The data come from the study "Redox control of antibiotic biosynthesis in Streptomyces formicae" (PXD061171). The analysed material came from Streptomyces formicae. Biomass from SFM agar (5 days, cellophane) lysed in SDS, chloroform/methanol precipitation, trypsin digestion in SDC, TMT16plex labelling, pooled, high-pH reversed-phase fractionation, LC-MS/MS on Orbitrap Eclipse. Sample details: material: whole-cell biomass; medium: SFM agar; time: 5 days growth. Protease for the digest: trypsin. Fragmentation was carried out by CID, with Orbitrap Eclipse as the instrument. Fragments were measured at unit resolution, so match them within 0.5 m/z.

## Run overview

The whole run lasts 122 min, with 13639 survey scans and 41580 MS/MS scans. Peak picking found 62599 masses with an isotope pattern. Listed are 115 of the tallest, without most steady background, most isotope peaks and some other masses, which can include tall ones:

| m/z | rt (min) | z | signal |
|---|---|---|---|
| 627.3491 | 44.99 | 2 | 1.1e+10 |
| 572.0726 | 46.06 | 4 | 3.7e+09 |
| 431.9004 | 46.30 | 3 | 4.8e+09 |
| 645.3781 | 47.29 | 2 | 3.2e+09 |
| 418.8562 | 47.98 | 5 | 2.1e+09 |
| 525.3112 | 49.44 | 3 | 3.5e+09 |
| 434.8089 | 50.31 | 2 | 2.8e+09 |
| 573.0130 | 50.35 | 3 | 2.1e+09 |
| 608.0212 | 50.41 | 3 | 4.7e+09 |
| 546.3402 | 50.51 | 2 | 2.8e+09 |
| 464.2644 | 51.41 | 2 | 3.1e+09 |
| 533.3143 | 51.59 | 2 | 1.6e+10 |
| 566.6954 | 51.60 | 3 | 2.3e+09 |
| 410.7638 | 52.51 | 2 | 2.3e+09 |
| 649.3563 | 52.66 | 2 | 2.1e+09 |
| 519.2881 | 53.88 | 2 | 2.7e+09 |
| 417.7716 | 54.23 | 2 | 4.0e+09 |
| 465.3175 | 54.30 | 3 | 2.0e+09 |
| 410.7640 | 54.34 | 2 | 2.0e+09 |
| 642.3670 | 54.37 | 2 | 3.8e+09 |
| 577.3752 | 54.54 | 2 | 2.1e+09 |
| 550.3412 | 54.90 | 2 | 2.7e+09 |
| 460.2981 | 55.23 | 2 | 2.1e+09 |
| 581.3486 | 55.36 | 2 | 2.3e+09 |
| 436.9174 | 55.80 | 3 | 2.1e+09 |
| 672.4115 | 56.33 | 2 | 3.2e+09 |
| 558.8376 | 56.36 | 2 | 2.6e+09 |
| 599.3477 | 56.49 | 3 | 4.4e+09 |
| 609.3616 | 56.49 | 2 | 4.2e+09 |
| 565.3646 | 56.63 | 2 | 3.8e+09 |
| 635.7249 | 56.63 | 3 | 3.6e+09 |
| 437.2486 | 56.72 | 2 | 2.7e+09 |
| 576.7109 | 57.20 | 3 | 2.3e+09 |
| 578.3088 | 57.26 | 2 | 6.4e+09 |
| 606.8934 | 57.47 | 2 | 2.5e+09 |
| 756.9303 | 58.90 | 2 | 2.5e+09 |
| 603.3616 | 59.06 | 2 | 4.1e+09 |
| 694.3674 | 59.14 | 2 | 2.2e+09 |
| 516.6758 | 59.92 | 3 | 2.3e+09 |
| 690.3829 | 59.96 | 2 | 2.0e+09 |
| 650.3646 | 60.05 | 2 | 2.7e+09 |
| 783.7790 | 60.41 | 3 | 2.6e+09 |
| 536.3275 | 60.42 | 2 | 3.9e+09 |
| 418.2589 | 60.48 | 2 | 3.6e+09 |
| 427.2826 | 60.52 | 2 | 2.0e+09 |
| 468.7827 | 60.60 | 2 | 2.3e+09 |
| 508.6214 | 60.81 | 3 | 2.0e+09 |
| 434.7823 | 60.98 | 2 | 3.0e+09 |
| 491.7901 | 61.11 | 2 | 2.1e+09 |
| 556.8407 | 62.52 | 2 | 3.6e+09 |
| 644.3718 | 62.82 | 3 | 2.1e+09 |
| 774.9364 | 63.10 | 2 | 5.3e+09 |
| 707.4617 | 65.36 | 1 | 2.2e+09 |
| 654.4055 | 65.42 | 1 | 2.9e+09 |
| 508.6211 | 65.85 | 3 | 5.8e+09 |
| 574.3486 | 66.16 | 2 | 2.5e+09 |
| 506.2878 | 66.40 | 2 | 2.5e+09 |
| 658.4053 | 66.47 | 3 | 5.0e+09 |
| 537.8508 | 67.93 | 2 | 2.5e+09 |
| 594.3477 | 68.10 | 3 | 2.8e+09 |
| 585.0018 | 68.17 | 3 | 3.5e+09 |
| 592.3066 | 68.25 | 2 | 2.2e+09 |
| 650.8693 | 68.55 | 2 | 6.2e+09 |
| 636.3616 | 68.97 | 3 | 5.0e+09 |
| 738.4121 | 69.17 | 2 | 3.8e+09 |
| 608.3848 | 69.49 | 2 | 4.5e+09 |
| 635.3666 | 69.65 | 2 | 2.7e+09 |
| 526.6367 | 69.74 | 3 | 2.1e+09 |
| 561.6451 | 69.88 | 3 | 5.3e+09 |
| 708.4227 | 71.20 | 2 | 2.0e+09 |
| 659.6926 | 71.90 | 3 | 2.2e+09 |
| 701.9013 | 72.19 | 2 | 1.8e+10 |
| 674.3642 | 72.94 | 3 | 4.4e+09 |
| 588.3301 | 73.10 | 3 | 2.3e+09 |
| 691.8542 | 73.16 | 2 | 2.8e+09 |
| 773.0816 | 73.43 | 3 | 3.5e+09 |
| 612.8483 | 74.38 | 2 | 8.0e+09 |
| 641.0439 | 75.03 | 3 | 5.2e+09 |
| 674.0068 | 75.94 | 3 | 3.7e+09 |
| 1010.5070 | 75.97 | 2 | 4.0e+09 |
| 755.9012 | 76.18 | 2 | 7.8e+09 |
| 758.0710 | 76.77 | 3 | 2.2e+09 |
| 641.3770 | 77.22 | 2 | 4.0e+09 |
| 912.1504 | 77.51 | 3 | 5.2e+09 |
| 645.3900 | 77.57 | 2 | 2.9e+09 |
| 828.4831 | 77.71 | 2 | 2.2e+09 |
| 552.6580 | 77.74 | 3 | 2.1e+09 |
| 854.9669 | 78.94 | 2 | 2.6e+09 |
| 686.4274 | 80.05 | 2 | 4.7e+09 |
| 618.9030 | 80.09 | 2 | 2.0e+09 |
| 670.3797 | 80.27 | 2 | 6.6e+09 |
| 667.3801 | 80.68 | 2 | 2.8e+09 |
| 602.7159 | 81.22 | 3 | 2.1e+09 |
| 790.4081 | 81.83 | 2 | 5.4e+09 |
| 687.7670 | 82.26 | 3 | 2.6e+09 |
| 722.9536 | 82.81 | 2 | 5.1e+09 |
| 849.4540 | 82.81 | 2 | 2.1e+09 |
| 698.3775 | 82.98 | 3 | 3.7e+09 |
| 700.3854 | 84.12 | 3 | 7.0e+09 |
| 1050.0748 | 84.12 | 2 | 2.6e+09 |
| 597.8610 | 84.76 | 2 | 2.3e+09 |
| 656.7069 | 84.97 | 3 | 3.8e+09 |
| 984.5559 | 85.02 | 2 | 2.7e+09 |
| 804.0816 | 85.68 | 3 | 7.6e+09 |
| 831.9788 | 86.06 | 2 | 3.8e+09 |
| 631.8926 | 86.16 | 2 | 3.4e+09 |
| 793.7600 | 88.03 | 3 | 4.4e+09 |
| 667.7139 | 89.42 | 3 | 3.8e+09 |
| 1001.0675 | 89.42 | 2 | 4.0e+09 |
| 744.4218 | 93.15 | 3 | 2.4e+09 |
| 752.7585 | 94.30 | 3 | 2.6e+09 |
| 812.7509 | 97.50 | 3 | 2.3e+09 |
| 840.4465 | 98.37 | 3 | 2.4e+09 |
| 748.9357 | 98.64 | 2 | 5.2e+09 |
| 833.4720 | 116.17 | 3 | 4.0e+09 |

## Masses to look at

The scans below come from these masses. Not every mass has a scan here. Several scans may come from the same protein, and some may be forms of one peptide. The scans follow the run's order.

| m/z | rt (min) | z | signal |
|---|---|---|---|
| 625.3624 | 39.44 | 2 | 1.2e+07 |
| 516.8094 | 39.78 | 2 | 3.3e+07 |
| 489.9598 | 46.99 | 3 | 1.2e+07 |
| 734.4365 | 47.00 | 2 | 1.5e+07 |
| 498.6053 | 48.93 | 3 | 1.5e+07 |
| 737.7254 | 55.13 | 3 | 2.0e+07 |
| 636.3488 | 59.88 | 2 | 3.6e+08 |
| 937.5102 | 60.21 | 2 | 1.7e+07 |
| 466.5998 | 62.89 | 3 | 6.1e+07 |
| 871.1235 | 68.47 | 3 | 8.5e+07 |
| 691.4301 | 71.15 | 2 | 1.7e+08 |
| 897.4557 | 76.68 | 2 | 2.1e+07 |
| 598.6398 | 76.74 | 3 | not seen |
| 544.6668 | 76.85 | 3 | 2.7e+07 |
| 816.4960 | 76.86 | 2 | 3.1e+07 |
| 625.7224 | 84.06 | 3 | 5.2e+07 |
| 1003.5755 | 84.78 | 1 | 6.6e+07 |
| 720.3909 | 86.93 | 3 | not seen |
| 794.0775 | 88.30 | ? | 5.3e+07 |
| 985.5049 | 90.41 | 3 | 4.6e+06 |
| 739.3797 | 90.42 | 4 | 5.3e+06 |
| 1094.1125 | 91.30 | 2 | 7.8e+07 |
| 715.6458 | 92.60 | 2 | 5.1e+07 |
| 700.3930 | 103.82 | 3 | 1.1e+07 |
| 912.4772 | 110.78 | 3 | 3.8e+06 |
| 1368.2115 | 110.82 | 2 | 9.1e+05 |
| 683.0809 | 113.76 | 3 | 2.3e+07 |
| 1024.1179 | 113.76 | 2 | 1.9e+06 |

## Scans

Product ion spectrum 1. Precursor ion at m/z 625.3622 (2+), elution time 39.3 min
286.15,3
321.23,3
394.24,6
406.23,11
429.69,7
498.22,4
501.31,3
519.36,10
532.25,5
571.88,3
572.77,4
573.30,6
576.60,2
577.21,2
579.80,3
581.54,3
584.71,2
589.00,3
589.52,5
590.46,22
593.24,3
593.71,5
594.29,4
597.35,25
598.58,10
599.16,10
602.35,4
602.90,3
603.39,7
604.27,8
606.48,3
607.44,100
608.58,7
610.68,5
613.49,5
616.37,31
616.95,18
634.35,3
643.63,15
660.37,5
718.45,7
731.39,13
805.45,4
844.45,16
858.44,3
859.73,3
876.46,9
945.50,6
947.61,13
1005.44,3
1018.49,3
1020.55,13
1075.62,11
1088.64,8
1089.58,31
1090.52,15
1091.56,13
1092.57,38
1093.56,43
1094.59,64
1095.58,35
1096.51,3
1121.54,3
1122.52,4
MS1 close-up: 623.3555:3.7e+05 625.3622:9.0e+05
Peak labels: 616.37: precursor-H2O^2, 590.46: b3, 844.45: y8, 731.39: y7, 947.61: b7, 406.23: b1, 1075.62: b8, 519.36: b2, 876.46: b6, 718.45: b4, 660.37: y6, 532.25: y5, 805.45: b5, 858.44: b6-H2O, 286.15: y2-NH3, 501.31: b2-H2O
Peptide call: (+304.21)-TIAQSAAQR (99%)

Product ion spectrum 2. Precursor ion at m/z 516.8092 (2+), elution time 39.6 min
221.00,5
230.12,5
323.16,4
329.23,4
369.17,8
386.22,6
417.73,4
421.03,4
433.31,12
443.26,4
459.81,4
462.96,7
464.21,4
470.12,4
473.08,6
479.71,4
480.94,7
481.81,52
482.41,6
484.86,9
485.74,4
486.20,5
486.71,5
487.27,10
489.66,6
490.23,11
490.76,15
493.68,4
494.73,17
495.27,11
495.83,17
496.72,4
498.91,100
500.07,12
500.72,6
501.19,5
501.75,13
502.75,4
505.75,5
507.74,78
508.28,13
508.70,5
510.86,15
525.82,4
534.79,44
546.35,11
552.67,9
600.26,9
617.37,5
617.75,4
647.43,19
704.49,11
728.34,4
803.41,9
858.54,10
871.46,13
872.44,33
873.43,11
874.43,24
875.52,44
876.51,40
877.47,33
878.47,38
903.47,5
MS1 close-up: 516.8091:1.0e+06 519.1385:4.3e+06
Peak labels: 507.74: precursor-H2O^2, 647.43: b3, 433.31: b1, 704.49: b4, 546.35: b2, 858.54: b6, 487.27: y5, 600.26: y6, 369.17: y4-NH3, 386.22: y4, 329.23: y3
Peptide call: (+304.21)-QITGPGR (95%)

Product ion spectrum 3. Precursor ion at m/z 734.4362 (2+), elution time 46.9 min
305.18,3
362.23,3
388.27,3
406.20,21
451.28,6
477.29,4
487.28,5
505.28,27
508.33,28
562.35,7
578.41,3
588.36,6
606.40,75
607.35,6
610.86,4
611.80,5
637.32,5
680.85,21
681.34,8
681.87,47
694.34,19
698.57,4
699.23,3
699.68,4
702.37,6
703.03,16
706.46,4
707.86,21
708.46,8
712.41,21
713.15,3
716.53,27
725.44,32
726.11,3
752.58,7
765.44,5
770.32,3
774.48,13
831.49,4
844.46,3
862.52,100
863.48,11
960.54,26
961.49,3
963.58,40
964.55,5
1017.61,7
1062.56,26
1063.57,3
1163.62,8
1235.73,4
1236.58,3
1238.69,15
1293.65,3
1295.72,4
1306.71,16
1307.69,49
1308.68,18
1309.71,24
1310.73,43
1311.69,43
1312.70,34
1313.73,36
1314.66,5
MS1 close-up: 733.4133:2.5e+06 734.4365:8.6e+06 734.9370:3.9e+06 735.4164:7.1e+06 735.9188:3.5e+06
Peak labels: 862.52: y6, 606.40: b3, 963.58: y7, 725.44: precursor-H2O^2, 508.33: y2, 505.28: b2, 1062.56: y8, 960.54: b7, 406.20: b1, 694.34: y4, 774.48: b5, 863.48: y6 M+1, 1017.61: b8, 451.28: y1, 588.36: b3-H2O, 607.35: b3 M+1, 637.32: y3, 487.28: b2-H2O, 765.44: y5, 964.55: y7 M+1, 831.49: b6, 477.29: a2, 578.41: a3, 961.49: b7 M+1, 1063.57: y8 M+1, 844.46: y6-H2O
Peptide call: (+304.21)-TVTPAGEGK(+304.21) (99%)

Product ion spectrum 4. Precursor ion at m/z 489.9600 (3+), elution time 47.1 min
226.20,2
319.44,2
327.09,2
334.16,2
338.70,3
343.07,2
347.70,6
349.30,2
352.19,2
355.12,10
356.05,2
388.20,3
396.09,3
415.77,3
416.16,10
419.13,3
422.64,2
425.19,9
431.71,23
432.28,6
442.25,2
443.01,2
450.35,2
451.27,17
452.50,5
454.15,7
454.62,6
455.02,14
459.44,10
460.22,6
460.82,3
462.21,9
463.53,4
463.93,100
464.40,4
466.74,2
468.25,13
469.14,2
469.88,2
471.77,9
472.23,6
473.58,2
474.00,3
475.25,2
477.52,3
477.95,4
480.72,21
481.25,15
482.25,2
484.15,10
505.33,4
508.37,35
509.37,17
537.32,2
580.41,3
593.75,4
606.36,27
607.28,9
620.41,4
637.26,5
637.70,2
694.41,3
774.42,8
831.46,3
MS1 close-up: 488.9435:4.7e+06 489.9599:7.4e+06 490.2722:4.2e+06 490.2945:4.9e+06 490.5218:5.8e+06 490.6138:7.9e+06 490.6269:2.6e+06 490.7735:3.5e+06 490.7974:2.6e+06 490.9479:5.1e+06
The same neutral mass as scan 3, in a different charge state and at about the same time. Recurring here: scan 3's b2, b3, b5, b6, y1, y2, y3 and y4.
Peak labels: 508.37: y2, 606.36: b3, 431.71: y6^2, 480.72: b7^2, 451.27: y1, 484.15: precursor-H2O^3, 416.16: b6^2, 471.77: b7-H2O^2, 607.28: b3 M+1, 774.42: b5, 347.70: y4^2, 637.26: y3, 505.33: b2, 694.41: y4, 831.46: b6
Peptide call: (+304.21)-TVTPAGEGK(+304.21) (99%)

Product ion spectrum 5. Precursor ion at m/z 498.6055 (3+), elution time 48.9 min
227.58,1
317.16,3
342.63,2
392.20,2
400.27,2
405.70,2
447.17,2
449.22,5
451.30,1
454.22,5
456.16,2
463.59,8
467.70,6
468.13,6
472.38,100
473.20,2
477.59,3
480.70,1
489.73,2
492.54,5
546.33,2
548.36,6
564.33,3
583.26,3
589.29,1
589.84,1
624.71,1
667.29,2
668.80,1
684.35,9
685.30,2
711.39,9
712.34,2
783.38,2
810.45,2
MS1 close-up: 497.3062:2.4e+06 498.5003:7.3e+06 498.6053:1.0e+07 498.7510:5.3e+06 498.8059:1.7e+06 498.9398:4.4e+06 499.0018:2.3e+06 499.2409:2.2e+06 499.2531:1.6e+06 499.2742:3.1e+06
Peak labels: 711.39: b4, 684.35: y6, 454.22: y4, 449.22: a2, 492.54: precursor-H2O^3, 583.26: y5, 564.33: b3, 317.16: y3, 342.63: y6^2, 685.30: y6 M+1, 546.33: b3-H2O, 810.45: b5, 712.34: b4 M+1, 783.38: y7
Peptide call: (+304.21)-TASFVTEHAAR (99%)

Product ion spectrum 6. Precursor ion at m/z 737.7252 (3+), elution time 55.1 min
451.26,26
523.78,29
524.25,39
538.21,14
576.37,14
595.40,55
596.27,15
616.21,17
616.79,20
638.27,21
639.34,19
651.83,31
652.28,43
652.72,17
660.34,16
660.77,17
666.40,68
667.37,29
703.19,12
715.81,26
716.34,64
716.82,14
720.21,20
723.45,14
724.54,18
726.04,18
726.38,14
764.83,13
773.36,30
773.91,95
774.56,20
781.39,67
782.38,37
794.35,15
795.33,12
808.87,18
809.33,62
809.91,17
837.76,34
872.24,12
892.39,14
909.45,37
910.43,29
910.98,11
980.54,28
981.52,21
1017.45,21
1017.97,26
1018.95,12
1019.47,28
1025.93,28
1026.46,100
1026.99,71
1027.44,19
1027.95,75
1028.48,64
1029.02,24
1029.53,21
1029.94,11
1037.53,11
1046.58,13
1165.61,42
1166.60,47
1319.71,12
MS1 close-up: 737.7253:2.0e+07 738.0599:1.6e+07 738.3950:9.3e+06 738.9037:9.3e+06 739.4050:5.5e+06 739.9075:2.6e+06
Peak labels: 666.40: y4, 781.39: y5, 716.34: b11^2, 595.40: y3, 652.28: b10^2, 1165.61: b9, 782.38: y5 M+1, 909.45: y6, 837.76: b14^2, 773.36: b12^2, 667.37: y4 M+1, 523.78: y7^2, 980.54: b7, 451.26: y1, 981.52: b7 M+1, 616.79: y9^2, 808.87: b13^2, 596.27: y3 M+1, 538.21: y2, 723.45: b4, 576.37: b3, 1046.58: y7, 1037.53: b8
Peptide call: (+304.21)-SIAFAGEGQHQDAGSK(+304.21) (99%)

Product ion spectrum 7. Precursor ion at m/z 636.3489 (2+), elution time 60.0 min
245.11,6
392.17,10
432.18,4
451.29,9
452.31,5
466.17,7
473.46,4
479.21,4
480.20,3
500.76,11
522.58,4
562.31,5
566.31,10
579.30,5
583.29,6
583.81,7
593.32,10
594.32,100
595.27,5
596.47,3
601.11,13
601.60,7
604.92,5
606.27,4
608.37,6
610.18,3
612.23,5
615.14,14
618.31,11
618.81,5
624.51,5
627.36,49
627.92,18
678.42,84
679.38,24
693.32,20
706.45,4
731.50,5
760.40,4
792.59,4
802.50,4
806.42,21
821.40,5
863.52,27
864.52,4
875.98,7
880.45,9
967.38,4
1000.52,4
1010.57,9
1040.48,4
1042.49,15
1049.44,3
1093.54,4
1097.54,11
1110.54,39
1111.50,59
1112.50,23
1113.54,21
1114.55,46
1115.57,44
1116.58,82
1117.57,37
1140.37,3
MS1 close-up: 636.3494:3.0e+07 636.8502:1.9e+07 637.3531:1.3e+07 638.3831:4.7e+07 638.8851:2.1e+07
Peak labels: 594.32: b3, 678.42: y6, 627.36: precursor-H2O^2, 863.52: b6, 679.38: y6 M+1, 806.42: b5, 693.32: b4, 1097.54: b8, 566.31: a3, 392.17: b1, 1010.57: b7, 880.45: y8, 451.29: a2, 466.17: y4, 245.11: y2-NH3, 579.30: y5, 562.31: y5-NH3, 595.27: b3 M+1, 479.21: b2, 864.52: b6 M+1
Peptide call: (+304.21)-SSDVIGFSR (99%)

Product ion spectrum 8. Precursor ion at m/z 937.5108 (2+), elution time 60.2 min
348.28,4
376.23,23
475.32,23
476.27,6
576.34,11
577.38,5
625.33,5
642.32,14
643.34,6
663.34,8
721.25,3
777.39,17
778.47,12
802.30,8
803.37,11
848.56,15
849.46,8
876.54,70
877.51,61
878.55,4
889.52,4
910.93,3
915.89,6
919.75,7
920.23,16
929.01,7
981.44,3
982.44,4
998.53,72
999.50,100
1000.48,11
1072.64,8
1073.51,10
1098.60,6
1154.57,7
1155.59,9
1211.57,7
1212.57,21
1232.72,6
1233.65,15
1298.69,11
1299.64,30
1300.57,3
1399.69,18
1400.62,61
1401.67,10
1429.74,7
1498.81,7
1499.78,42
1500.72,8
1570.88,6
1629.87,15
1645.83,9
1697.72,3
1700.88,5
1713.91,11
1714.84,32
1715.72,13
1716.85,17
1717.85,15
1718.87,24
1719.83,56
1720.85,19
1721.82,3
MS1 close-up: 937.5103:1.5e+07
Peak labels: 998.53: y9, 876.54: b7, 1499.78: b13, 376.23: b1, 475.32: b2, 1399.69: y14, 777.39: b6, 848.56: a7, 642.32: y6, 576.34: b3, 1298.69: y13, 802.30: y7, 1072.64: b9, 1500.72: b13 M+1, 663.34: b4, 1211.57: y12, 1154.57: y11, 1498.81: y15, 476.27: b2 M+1, 1232.72: b10, 643.34: y6 M+1, 577.38: b3 M+1, 625.33: y6-NH3, 348.28: a1, 981.44: y9-NH3
Peptide call: (+304.21)-AVTSGGVPVC(+57.02)PVAEAR (99%)

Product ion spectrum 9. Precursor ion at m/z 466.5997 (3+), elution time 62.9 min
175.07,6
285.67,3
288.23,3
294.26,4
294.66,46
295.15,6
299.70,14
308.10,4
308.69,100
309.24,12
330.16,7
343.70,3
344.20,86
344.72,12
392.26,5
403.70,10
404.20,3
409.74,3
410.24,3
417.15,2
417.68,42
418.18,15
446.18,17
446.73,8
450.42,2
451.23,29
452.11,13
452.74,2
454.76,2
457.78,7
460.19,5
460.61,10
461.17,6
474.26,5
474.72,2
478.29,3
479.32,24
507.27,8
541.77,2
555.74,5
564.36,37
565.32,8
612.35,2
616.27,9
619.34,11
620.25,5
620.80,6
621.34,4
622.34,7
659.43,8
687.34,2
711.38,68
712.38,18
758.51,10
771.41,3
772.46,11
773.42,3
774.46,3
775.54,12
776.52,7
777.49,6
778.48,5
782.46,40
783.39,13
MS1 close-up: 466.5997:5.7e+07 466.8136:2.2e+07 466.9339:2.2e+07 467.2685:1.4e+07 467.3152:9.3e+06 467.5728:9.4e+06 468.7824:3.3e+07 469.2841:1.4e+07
Peak labels: 308.69: b3^2, 344.20: b4^2, 711.38: y5, 417.68: b5^2, 782.46: y6, 564.36: y4, 451.23: y3, 479.32: b2, 712.38: y5 M+1, 783.39: y6 M+1, 616.27: b3, 565.32: y4 M+1, 175.07: y1, 555.74: b7^2, 474.26: b6^2, 392.26: b1, 288.23: y2, 612.35: b8^2, 687.34: b4
Peptide call: (+304.21)-SSHAFIYLR (99%)

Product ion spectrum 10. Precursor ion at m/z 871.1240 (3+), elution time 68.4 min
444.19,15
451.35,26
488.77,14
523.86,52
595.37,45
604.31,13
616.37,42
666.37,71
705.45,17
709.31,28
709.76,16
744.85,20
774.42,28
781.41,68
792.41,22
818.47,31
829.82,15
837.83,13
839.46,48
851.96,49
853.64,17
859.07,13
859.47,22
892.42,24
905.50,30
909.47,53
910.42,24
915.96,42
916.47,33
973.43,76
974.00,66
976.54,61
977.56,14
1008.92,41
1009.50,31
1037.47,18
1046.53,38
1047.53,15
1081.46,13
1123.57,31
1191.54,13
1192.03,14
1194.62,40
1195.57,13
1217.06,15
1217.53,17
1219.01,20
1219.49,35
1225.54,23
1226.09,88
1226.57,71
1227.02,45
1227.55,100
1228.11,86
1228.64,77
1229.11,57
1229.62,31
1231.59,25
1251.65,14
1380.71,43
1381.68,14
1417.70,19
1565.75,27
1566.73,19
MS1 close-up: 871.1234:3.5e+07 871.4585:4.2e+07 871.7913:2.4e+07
Compared with scan 6, this peptide measures about 400.20 Da heavier. Recurring here: scan 6's y1, y3, y4, y5, y6, y7, y7^2 and y9^2. Moved by the same mass, divided by the ion's charge: scan 6's b3 to 976.54 (b7 here), b4 to 1123.57 (b8 here), b7 to 1380.71 (b11 here), b9 to 1565.75 (b13 here), b10^2 to 851.96 (b14^2 here).
Peak labels: 973.43: b16^2, 666.37: y4, 781.41: y5, 976.54: b7, 909.47: y6, 523.86: y7^2, 851.96: b14^2, 595.37: y3, 1380.71: b11, 915.96: b15^2, 616.37: y9^2, 1008.92: b17^2, 1194.62: b9, 1046.53: y7, 1123.57: b8, 818.47: y13^2, 905.50: b6, 774.42: b5-H2O or b13-H2O^2, 709.31: y11^2, 1565.75: b13, 451.35: y1, 1231.59: y9, 892.42: y6-NH3, 792.41: b5, 744.85: y12^2, 1417.70: y11, 1566.73: b13 M+1, 1037.47: b18^2, 705.45: b4, 1047.53: y7 M+1, 1251.65: b10, 1381.68: b11 M+1, 488.77: b7^2, 977.56: b7 M+1, 1195.57: b9 M+1, 1081.46: b19^2
Peptide call: (+304.21)-GETLSIAFAGEGQHQDAGSK(+304.21) (99%)

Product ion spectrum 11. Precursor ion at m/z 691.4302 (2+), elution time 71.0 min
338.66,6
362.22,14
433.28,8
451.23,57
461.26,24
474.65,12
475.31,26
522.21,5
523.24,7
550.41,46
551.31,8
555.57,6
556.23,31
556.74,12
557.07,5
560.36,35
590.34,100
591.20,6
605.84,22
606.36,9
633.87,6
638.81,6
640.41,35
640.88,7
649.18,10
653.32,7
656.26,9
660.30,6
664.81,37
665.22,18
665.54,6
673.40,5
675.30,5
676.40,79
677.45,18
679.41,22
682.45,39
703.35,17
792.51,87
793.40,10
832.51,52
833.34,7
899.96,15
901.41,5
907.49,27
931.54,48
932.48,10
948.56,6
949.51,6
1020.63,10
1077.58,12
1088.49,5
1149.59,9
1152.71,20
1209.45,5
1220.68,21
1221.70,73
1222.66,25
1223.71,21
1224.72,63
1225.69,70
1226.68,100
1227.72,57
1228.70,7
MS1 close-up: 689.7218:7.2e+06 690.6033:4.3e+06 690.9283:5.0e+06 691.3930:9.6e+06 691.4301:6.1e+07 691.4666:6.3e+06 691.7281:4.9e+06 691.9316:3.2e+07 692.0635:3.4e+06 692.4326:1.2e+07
Peak labels: 590.34: b3, 792.51: y4, 451.23: y1, 832.51: b5, 931.54: b6, 550.41: y2, 682.45: precursor-H2O^2, 907.49: y5, 475.31: b2, 679.41: y3, 703.35: b4, 362.22: b1, 793.40: y4 M+1, 1020.63: y6, 932.48: b6 M+1, 433.28: y1-H2O, 551.31: y2 M+1, 833.34: b5 M+1, 591.20: b3 M+1
Peptide call: (+304.21)-GIDLEVK(+304.21) (50%); else (+304.21)-GLDLEVK(+304.21) (50%)

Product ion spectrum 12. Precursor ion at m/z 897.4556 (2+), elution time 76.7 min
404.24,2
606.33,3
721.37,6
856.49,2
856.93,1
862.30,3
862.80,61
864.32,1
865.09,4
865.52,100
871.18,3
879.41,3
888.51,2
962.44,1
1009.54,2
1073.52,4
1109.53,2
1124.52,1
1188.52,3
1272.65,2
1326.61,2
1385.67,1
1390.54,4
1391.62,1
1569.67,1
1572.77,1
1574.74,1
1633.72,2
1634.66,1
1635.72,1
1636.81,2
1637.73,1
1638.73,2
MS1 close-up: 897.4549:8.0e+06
Peak labels: 721.37: b4, 1073.52: y8, 1390.54: y11, 1188.52: y9, 606.33: b3, 404.24: b1, 888.51: precursor-H2O^2, 1109.53: b7, 1272.65: b8, 962.44: b6, 1391.62: y11 M+1, 1385.67: b9
Peptide call: (+304.21)-VSDDQLFYLM(+15.99)SR (90%)

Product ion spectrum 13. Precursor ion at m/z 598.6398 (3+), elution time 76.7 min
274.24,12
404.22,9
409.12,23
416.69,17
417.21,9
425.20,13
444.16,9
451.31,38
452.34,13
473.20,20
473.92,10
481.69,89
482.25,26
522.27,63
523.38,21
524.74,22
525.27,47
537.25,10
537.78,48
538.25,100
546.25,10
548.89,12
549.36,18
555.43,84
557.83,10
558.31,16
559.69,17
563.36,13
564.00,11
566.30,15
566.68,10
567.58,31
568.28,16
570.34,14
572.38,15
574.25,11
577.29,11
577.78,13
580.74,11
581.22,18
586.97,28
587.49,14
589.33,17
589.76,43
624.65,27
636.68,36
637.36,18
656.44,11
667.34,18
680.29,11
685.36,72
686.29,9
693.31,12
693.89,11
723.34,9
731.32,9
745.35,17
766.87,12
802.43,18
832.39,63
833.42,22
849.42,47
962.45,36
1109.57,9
Same neutral mass as scan 12, in a different charge state and at about the same time. Shared peaks include scan 12's b1, b6 and b7.
Peak labels: 481.69: b6^2, 555.43: b7^2, 685.36: y5, 832.39: y6, 522.27: y4, 849.42: b5, 962.45: b6, 636.68: b8^2, 409.12: y3, 833.42: y6 M+1, 523.38: y4 M+1, 667.34: y5-H2O, 416.69: y6^2, 766.87: b10^2, 693.31: b9^2, 546.25: b7-H2O^2, 537.25: y8^2, 686.29: y5 M+1, 1109.57: b7, 404.22: b1
Peptide call: (+304.21)-VSDDQLFYLM(+15.99)SR (99%)

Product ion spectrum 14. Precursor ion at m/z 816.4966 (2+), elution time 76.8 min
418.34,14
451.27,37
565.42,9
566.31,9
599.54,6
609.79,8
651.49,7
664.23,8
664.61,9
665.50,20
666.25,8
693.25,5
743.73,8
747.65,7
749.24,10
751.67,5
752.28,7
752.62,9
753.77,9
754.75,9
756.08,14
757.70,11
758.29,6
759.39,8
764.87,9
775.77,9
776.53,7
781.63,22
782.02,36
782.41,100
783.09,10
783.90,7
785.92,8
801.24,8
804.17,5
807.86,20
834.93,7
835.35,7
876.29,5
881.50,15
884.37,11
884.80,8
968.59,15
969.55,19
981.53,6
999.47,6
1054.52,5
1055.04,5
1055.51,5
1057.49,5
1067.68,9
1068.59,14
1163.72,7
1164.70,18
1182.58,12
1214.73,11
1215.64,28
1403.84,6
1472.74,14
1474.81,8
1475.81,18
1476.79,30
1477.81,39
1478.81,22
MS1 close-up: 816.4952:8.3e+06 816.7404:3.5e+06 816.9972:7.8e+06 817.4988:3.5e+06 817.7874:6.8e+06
Peak labels: 451.27: y1, 807.86: precursor-H2O^2, 881.50: y5, 968.59: y6, 418.34: b1, 1214.73: y8, 565.42: b2, 752.62: y4, 1067.68: y7, 651.49: y3, 1163.72: b8-H2O, 981.53: b6, 751.67: b4
Peptide call: (+304.21)-LFVSETTVK(+304.21) (99%)

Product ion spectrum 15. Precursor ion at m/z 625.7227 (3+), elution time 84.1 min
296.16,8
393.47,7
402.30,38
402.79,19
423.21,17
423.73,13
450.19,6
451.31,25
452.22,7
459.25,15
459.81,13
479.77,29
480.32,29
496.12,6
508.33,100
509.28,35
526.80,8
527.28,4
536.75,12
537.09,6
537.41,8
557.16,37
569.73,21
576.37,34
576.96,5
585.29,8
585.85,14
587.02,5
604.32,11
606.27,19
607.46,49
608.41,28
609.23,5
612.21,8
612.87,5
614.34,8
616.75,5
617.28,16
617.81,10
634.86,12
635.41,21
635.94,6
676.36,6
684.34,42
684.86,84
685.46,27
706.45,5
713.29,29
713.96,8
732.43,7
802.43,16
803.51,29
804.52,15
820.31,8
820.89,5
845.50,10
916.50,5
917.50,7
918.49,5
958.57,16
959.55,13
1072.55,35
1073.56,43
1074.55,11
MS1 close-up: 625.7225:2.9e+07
Peak labels: 508.33: y2, 684.86: b10^2, 607.46: y3, 402.30: y5^2, 1072.55: b7, 509.28: y2 M+1, 576.37: a3, 479.77: b6^2, 803.51: y5, 451.31: y1, 958.57: b6, 459.25: y6^2, 804.52: y5 M+1, 634.86: b9^2, 536.75: b7^2, 604.32: b3, 845.50: b5, 585.29: b8^2, 917.50: y6, 732.43: b4, 452.22: y1 M+1, 918.49: y6 M+1, 706.45: y4
Peptide call: (+304.21)-VAEQLLNPVVGK(+304.21) (99%)

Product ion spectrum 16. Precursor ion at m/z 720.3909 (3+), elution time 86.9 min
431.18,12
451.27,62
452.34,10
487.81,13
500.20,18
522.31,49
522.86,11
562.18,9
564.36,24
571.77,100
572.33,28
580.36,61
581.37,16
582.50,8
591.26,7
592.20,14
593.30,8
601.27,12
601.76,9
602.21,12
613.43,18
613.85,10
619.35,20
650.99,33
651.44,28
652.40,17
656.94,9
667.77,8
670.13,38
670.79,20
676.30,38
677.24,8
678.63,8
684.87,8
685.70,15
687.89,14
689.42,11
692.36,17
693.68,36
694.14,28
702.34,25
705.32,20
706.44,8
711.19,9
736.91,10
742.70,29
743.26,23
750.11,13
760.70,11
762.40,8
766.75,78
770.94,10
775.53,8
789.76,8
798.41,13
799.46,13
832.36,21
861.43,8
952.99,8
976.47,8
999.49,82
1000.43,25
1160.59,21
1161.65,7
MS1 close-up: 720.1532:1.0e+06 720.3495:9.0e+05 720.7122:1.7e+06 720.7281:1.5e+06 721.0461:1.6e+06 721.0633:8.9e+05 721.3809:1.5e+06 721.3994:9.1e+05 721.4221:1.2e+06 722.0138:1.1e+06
Peak labels: 571.77: b9-H2O^2, 999.49: y10, 676.30: y7, 742.70: b12^2, 1000.43: y10 M+1, 564.36: a3, 1160.59: b9, 619.35: y6, 500.20: y10^2, 592.20: b3, 799.46: b14^2, 602.21: y6-NH3, 601.27: y6-H2O, 770.94: b13^2, 562.18: y5, 762.40: b5, 677.24: y7 M+1, 861.43: b6, 1161.65: b9 M+1
Peptide call: (+304.21)-DGDVAVLSVPLIGGSDQGR (99%)

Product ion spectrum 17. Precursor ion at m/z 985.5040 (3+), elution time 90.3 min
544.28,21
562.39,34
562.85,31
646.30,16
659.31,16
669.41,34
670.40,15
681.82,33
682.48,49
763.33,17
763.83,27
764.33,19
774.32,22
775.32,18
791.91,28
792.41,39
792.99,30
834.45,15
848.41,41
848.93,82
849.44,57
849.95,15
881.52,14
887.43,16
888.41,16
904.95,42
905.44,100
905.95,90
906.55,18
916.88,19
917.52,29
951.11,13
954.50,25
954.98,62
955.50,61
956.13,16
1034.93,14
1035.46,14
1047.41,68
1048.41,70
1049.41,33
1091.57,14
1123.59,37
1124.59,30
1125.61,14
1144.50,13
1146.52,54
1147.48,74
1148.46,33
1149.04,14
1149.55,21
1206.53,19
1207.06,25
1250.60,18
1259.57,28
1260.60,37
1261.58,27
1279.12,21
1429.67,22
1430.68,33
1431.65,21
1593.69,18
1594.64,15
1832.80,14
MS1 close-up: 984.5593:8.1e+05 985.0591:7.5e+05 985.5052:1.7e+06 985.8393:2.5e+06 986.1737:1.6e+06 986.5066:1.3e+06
Peak labels: 905.44: b14^2, 848.93: b13^2, 1047.41: y9, 954.98: b15^2, 1146.52: y10, 792.41: b12^2, 1123.59: b7, 669.41: b3, 562.39: b7^2, 681.82: b10^2, 1124.59: b7 M+1, 1259.57: y11, 763.83: b11^2, 1429.67: y13, 774.32: y7, 544.28: y5, 916.88: y17^2, 1206.53: b19^2, 659.31: y6, 887.43: y8, 646.30: b9^2, 670.40: b3 M+1, 881.52: b5, 1149.04: b18^2, 1034.93: b16^2, 1091.57: b17^2
Peptide call: (+304.21)-QVHPDLEPAAYGLLVC(+57.02)LDDSGPQR (99%)

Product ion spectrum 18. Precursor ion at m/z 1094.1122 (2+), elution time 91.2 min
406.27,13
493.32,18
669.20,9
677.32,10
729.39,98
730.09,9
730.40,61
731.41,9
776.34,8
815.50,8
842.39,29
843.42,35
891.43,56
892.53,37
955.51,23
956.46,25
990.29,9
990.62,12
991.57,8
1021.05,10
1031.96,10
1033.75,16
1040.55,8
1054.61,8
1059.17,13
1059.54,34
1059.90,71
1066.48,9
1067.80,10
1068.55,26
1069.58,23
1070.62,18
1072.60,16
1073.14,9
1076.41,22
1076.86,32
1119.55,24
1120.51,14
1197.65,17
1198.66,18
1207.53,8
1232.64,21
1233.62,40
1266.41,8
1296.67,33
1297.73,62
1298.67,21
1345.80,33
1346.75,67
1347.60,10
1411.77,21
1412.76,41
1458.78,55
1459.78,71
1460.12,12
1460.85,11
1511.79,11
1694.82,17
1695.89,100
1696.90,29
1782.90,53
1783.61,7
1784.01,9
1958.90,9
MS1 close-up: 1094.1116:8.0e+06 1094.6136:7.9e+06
Peak labels: 729.39: y7, 891.43: b6, 1458.78: b11, 892.53: b6 M+1, 1296.67: y12, 1345.80: b10, 842.39: y8, 1068.55: y10, 1119.55: b8, 955.51: y9, 1232.64: b9, 1411.77: y13, 493.32: b2, 1694.82: y16, 1197.65: y11, 1120.51: b8 M+1, 406.27: b1, 990.62: b7, 677.32: b4, 991.57: b7 M+1, 776.34: b5
Peptide call: (+304.21)-TSPSVDVEILLPAGSELR (99%)

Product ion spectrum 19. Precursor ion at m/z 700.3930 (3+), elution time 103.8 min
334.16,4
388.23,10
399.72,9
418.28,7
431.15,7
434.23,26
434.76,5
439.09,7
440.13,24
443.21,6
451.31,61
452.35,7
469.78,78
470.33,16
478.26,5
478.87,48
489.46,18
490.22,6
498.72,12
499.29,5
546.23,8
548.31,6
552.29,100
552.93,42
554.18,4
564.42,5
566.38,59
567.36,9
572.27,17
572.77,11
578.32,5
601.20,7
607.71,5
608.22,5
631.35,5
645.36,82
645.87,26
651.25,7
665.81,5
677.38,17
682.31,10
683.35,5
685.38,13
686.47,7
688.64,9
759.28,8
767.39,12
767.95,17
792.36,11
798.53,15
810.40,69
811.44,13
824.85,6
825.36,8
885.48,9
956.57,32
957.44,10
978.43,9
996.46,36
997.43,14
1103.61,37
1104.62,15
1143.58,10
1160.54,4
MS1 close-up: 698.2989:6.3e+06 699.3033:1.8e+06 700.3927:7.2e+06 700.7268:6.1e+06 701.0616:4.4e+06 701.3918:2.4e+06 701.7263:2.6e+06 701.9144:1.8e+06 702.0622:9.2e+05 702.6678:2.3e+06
Peak labels: 552.29: b8^2, 645.36: b9^2, 469.78: b7-H2O^2, 810.40: y4, 451.31: y1, 566.38: y2, 478.87: b7^2, 1103.61: b8, 996.46: y5, 956.57: b7, 434.23: y1-NH3 or b6-H2O^2, 489.46: b2, 677.38: y3-H2O, 572.27: y6^2, 798.53: b5, 1104.62: b8 M+1, 997.43: y5 M+1, 811.44: y4 M+1, 685.38: b4, 767.39: b11^2, 498.72: y5^2, 792.36: y4-H2O, 1143.58: y6, 957.44: b7 M+1, 567.36: y2 M+1, 885.48: b6, 399.72: b5^2, 978.43: y5-H2O, 651.25: y8^2, 418.28: b1, 452.35: y1 M+1, 686.47: b4 M+1, 443.21: b6^2, 824.85: b12^2, 548.31: y2-H2O, 607.71: y7^2
Peptide call: (+304.21)-LAPVLSAFWDEDK(+304.21) (99%)

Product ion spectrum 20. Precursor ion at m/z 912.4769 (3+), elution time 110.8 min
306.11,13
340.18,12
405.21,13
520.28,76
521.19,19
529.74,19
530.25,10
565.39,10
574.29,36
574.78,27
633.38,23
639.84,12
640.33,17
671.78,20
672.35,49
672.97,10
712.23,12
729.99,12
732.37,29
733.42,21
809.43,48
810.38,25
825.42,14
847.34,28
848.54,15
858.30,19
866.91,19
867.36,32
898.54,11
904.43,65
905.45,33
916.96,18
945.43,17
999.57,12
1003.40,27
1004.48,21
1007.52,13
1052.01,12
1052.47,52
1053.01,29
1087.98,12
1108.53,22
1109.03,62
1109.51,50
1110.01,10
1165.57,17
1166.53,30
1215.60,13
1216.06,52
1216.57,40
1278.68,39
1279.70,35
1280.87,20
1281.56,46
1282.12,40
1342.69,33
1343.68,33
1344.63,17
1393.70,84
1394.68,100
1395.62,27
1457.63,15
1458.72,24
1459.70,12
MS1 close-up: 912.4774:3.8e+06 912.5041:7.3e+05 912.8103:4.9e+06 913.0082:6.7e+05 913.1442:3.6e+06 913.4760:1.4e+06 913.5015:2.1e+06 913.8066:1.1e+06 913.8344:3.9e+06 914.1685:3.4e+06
Peak labels: 1393.70: b10, 520.28: y4, 904.43: y8, 1109.03: b18^2, 1052.47: b17^2, 1216.06: b20^2, 672.35: y12^2, 809.43: b4, 1281.56: b21^2, 1278.68: b9, 1279.70: b9 M+1, 1342.69: y12, 1343.68: y12 M+1, 905.45: y8 M+1, 867.36: b13^2, 1166.53: b19^2, 732.37: y6, 847.34: y7, 1003.40: y9, 633.38: y5, 1004.48: y9 M+1, 521.19: y4 M+1, 916.96: b14^2, 945.43: b15^2, 1165.57: b8, 848.54: y7 M+1, 1457.63: y13, 1007.52: b6, 405.21: y3, 306.11: y2, 639.84: b9^2, 565.39: b2
Peptide call: (+304.21)-LFDEPTSALDPELVGDVLDVMR (99%)

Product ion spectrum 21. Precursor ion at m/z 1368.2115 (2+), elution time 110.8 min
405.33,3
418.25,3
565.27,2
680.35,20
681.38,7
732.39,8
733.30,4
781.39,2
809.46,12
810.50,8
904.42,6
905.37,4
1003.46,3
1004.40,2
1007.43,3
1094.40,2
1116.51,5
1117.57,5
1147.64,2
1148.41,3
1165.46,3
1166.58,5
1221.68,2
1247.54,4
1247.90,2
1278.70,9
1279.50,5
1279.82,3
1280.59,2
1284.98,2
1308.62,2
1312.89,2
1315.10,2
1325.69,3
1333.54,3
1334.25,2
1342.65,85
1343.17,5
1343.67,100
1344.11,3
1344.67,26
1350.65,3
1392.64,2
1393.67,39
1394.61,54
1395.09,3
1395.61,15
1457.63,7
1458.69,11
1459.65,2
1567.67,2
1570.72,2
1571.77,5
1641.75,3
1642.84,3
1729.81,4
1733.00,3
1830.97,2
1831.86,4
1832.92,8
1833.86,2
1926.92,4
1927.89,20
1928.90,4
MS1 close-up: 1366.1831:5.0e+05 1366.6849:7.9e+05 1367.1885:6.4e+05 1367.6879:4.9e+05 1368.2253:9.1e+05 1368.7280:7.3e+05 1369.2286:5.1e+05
The same neutral mass as scan 20, in a different charge state and at about the same time. The peaks in common include scan 20's b9, b10, y3, y6, y8, y9, y12 and y13.
Peak labels: 1342.65: y12, 1393.67: b10, 680.35: b3, 809.46: b4, 1278.70: b9, 732.39: y6, 810.50: b4 M+1, 1457.63: y13, 681.38: b3 M+1, 904.42: y8, 1116.51: y10, 1279.50: b9 M+1, 1831.86: b14, 1926.92: y18, 733.30: y6 M+1, 905.37: y8 M+1, 1642.84: y15 M+1, 418.25: b1, 1325.69: y12-NH3, 405.33: y3, 1641.75: y15, 1165.46: b8, 1003.46: y9, 1007.43: b6, 1733.00: b13, 1147.64: b8-H2O, 781.39: a4, 1004.40: y9 M+1
Peptide call: (+304.21)-LFDEPTSALDPELVGDVLDVMR (99%)

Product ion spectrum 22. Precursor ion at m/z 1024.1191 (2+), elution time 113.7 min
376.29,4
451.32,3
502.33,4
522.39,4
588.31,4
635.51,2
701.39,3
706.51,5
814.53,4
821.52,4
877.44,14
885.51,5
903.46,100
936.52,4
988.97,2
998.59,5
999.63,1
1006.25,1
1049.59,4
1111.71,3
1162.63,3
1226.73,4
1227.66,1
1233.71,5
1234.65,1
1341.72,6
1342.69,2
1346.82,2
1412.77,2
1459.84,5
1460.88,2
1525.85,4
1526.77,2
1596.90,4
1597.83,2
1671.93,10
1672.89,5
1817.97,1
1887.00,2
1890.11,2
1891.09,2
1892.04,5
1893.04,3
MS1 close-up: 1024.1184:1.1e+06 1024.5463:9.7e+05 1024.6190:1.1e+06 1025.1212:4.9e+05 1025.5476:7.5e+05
Peak labels: 1671.93: y13, 1341.72: b10, 885.51: b6, 998.59: b7, 706.51: y4, 1459.84: y11, 1672.89: y13 M+1, 1233.71: y9, 821.52: y5, 1049.59: y7, 1226.73: b9, 376.29: b1, 814.53: b5, 936.52: y6, 1525.85: b12, 588.31: b3, 522.39: y2, 1596.90: b13, 1162.63: y8, 451.32: y1, 1111.71: b8, 701.39: b4, 1412.77: b11, 1346.82: y10, 1597.83: b13 M+1, 1342.69: b10 M+1, 1460.88: y11 M+1, 635.51: y3, 1526.77: b12 M+1, 1234.65: y9 M+1, 999.63: b7 M+1, 1227.66: b9 M+1
Peptide call: (+304.21)-APDLLALLDDALAK(+304.21) (99%)

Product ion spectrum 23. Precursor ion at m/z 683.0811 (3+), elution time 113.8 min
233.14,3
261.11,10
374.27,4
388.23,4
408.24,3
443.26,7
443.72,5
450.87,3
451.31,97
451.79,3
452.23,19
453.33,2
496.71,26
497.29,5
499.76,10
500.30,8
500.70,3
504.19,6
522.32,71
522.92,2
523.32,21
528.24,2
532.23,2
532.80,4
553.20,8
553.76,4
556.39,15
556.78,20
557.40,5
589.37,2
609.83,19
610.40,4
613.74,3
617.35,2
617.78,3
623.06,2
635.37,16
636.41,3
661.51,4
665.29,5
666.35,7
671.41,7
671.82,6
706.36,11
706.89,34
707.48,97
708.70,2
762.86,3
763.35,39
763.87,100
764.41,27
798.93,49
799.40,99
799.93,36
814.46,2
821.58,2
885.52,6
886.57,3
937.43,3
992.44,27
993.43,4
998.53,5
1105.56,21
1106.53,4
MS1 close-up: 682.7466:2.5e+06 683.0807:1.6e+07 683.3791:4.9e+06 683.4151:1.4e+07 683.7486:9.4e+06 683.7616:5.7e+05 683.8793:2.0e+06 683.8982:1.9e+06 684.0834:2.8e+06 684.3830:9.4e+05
The same neutral mass as scan 22, at another charge and at about the same time. Recurring here: scan 22's b5, b6, b7, y1, y2, y3, y4 and y5.
Peak labels: 763.87: b12^2, 799.40: b13^2, 451.31: y1, 522.32: y2, 706.89: b11^2, 556.78: b8^2, 635.37: y3, 706.36: y4, 499.76: b7^2, 671.41: b10^2, 885.52: b6, 998.53: b7, 886.57: b6 M+1, 636.41: y3 M+1, 814.46: b5, 821.58: y5
Peptide call: (+304.21)-APDLLALLDDALAK(+304.21) (99%)

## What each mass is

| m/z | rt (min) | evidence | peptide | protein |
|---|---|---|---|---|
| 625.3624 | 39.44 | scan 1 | (+304.21)-TIAQSAAQR | Putative D-aminoacylase (A0A291QF86) |
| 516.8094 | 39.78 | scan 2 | (+304.21)-QITGPGR | Response regulator transcription factor (A0ABY3WPU1) |
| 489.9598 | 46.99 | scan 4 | (+304.21)-TVTPAGEGK(+304.21) | KanY protein (A0A291QK33) |
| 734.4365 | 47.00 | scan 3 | (+304.21)-TVTPAGEGK(+304.21) | KanY protein (A0A291QK33) |
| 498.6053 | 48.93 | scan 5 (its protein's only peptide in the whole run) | (+304.21)-TASFVTEHAAR | Ribonucleoside-diphosphate reductase (A0A291QF80) (rests on one peptide) |
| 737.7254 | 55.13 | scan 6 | (+304.21)-SIAFAGEGQHQDAGSK(+304.21) | Iron-sulfur cluster assembly protein SufB (A0A291Q605) |
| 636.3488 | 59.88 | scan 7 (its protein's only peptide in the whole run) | (+304.21)-SSDVIGFSR | Alpha-amylase (A0A291Q620) (rests on one peptide) |
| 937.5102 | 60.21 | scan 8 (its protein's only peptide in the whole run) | (+304.21)-AVTSGGVPVC(+57.02)PVAEAR | Putative oxidoreductase (A0A291QJU1) (rests on one peptide) |
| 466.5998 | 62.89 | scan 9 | (+304.21)-SSHAFIYLR | NADH-quinone oxidoreductase subunit F (A0A291QD61) |
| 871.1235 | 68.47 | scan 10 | (+304.21)-GETLSIAFAGEGQHQDAGSK(+304.21) | Iron-sulfur cluster assembly protein SufB (A0A291Q605) |
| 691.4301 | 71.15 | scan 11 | (+304.21)-GIDLEVK(+304.21) (I or L uncertain) | ABC-type polar-amino-acid transporter (A0A291QFT1) |
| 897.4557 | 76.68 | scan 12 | (+304.21)-VSDDQLFYLM(+15.99)SR | Iron-sulfur cluster assembly protein SufB (A0A291Q605) |
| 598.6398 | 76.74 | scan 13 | (+304.21)-VSDDQLFYLM(+15.99)SR | Iron-sulfur cluster assembly protein SufB (A0A291Q605) |
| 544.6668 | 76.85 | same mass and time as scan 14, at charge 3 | (+304.21)-LFVSETTVK(+304.21) | Response regulator transcription factor (A0ABY3WPU1) |
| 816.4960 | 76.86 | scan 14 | (+304.21)-LFVSETTVK(+304.21) | Response regulator transcription factor (A0ABY3WPU1) |
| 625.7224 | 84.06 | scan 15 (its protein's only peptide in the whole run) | (+304.21)-VAEQLLNPVVGK(+304.21) | Putative methyltransferase (A0A291Q6J2) (rests on one peptide) |
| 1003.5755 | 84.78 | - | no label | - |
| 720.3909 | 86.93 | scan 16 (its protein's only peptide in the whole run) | (+304.21)-DGDVAVLSVPLIGGSDQGR | SSD domain-containing protein (A0A291QIG3) (rests on one peptide) |
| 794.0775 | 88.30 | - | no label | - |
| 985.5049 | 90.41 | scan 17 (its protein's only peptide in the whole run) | (+304.21)-QVHPDLEPAAYGLLVC(+57.02)LDDSGPQR | Transcriptional regulator, MarR family (A0A291QG60) (rests on one peptide) |
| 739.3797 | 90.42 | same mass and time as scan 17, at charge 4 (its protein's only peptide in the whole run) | (+304.21)-QVHPDLEPAAYGLLVC(+57.02)LDDSGPQR | Transcriptional regulator, MarR family (A0A291QG60) (rests on one peptide) |
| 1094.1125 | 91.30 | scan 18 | (+304.21)-TSPSVDVEILLPAGSELR | DUF4097 domain-containing protein (A0A291QGT9) |
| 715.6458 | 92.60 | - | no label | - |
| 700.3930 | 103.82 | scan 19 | (+304.21)-LAPVLSAFWDEDK(+304.21) | NADH-quinone oxidoreductase subunit F (A0A291QD61) |
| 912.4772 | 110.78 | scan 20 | (+304.21)-LFDEPTSALDPELVGDVLDVMR | ABC-type polar-amino-acid transporter (A0A291QFT1) |
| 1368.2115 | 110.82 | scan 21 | (+304.21)-LFDEPTSALDPELVGDVLDVMR | ABC-type polar-amino-acid transporter (A0A291QFT1) |
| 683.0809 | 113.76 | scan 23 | (+304.21)-APDLLALLDDALAK(+304.21) | Putative D-aminoacylase (A0A291QF86) |
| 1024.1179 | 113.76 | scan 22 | (+304.21)-APDLLALLDDALAK(+304.21) | Putative D-aminoacylase (A0A291QF86) |

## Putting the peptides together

- Scans 1, 22 and 23: 2 peptides of Putative D-aminoacylase (KY5_5126c, A0A291QF86). These scans cover residues 270-283 and 369-377 of its 538 residues.
- Scans 2 and 14: 2 peptides of Response regulator transcription factor (J4032_24010, A0ABY3WPU1). These scans cover residues 69-75 and 182-190 of its 223 residues.
- Scans 6, 10, 12 and 13: 3 peptides of Iron-sulfur cluster assembly protein SufB (KY5_1846c, A0A291Q605). These scans cover residues 320-339 and 419-430 of its 474 residues.
- Scans 9 and 19: 2 peptides of NADH-quinone oxidoreductase subunit F (KY5_4712, A0A291QD61). These scans cover residues 17-29 and 130-138 of its 453 residues.
- Scans 11, 20 and 21: 2 peptides of ABC-type polar-amino-acid transporter (KY5_5400c, A0A291QFT1). These scans cover residues 23-29 and 173-194 of its 254 residues.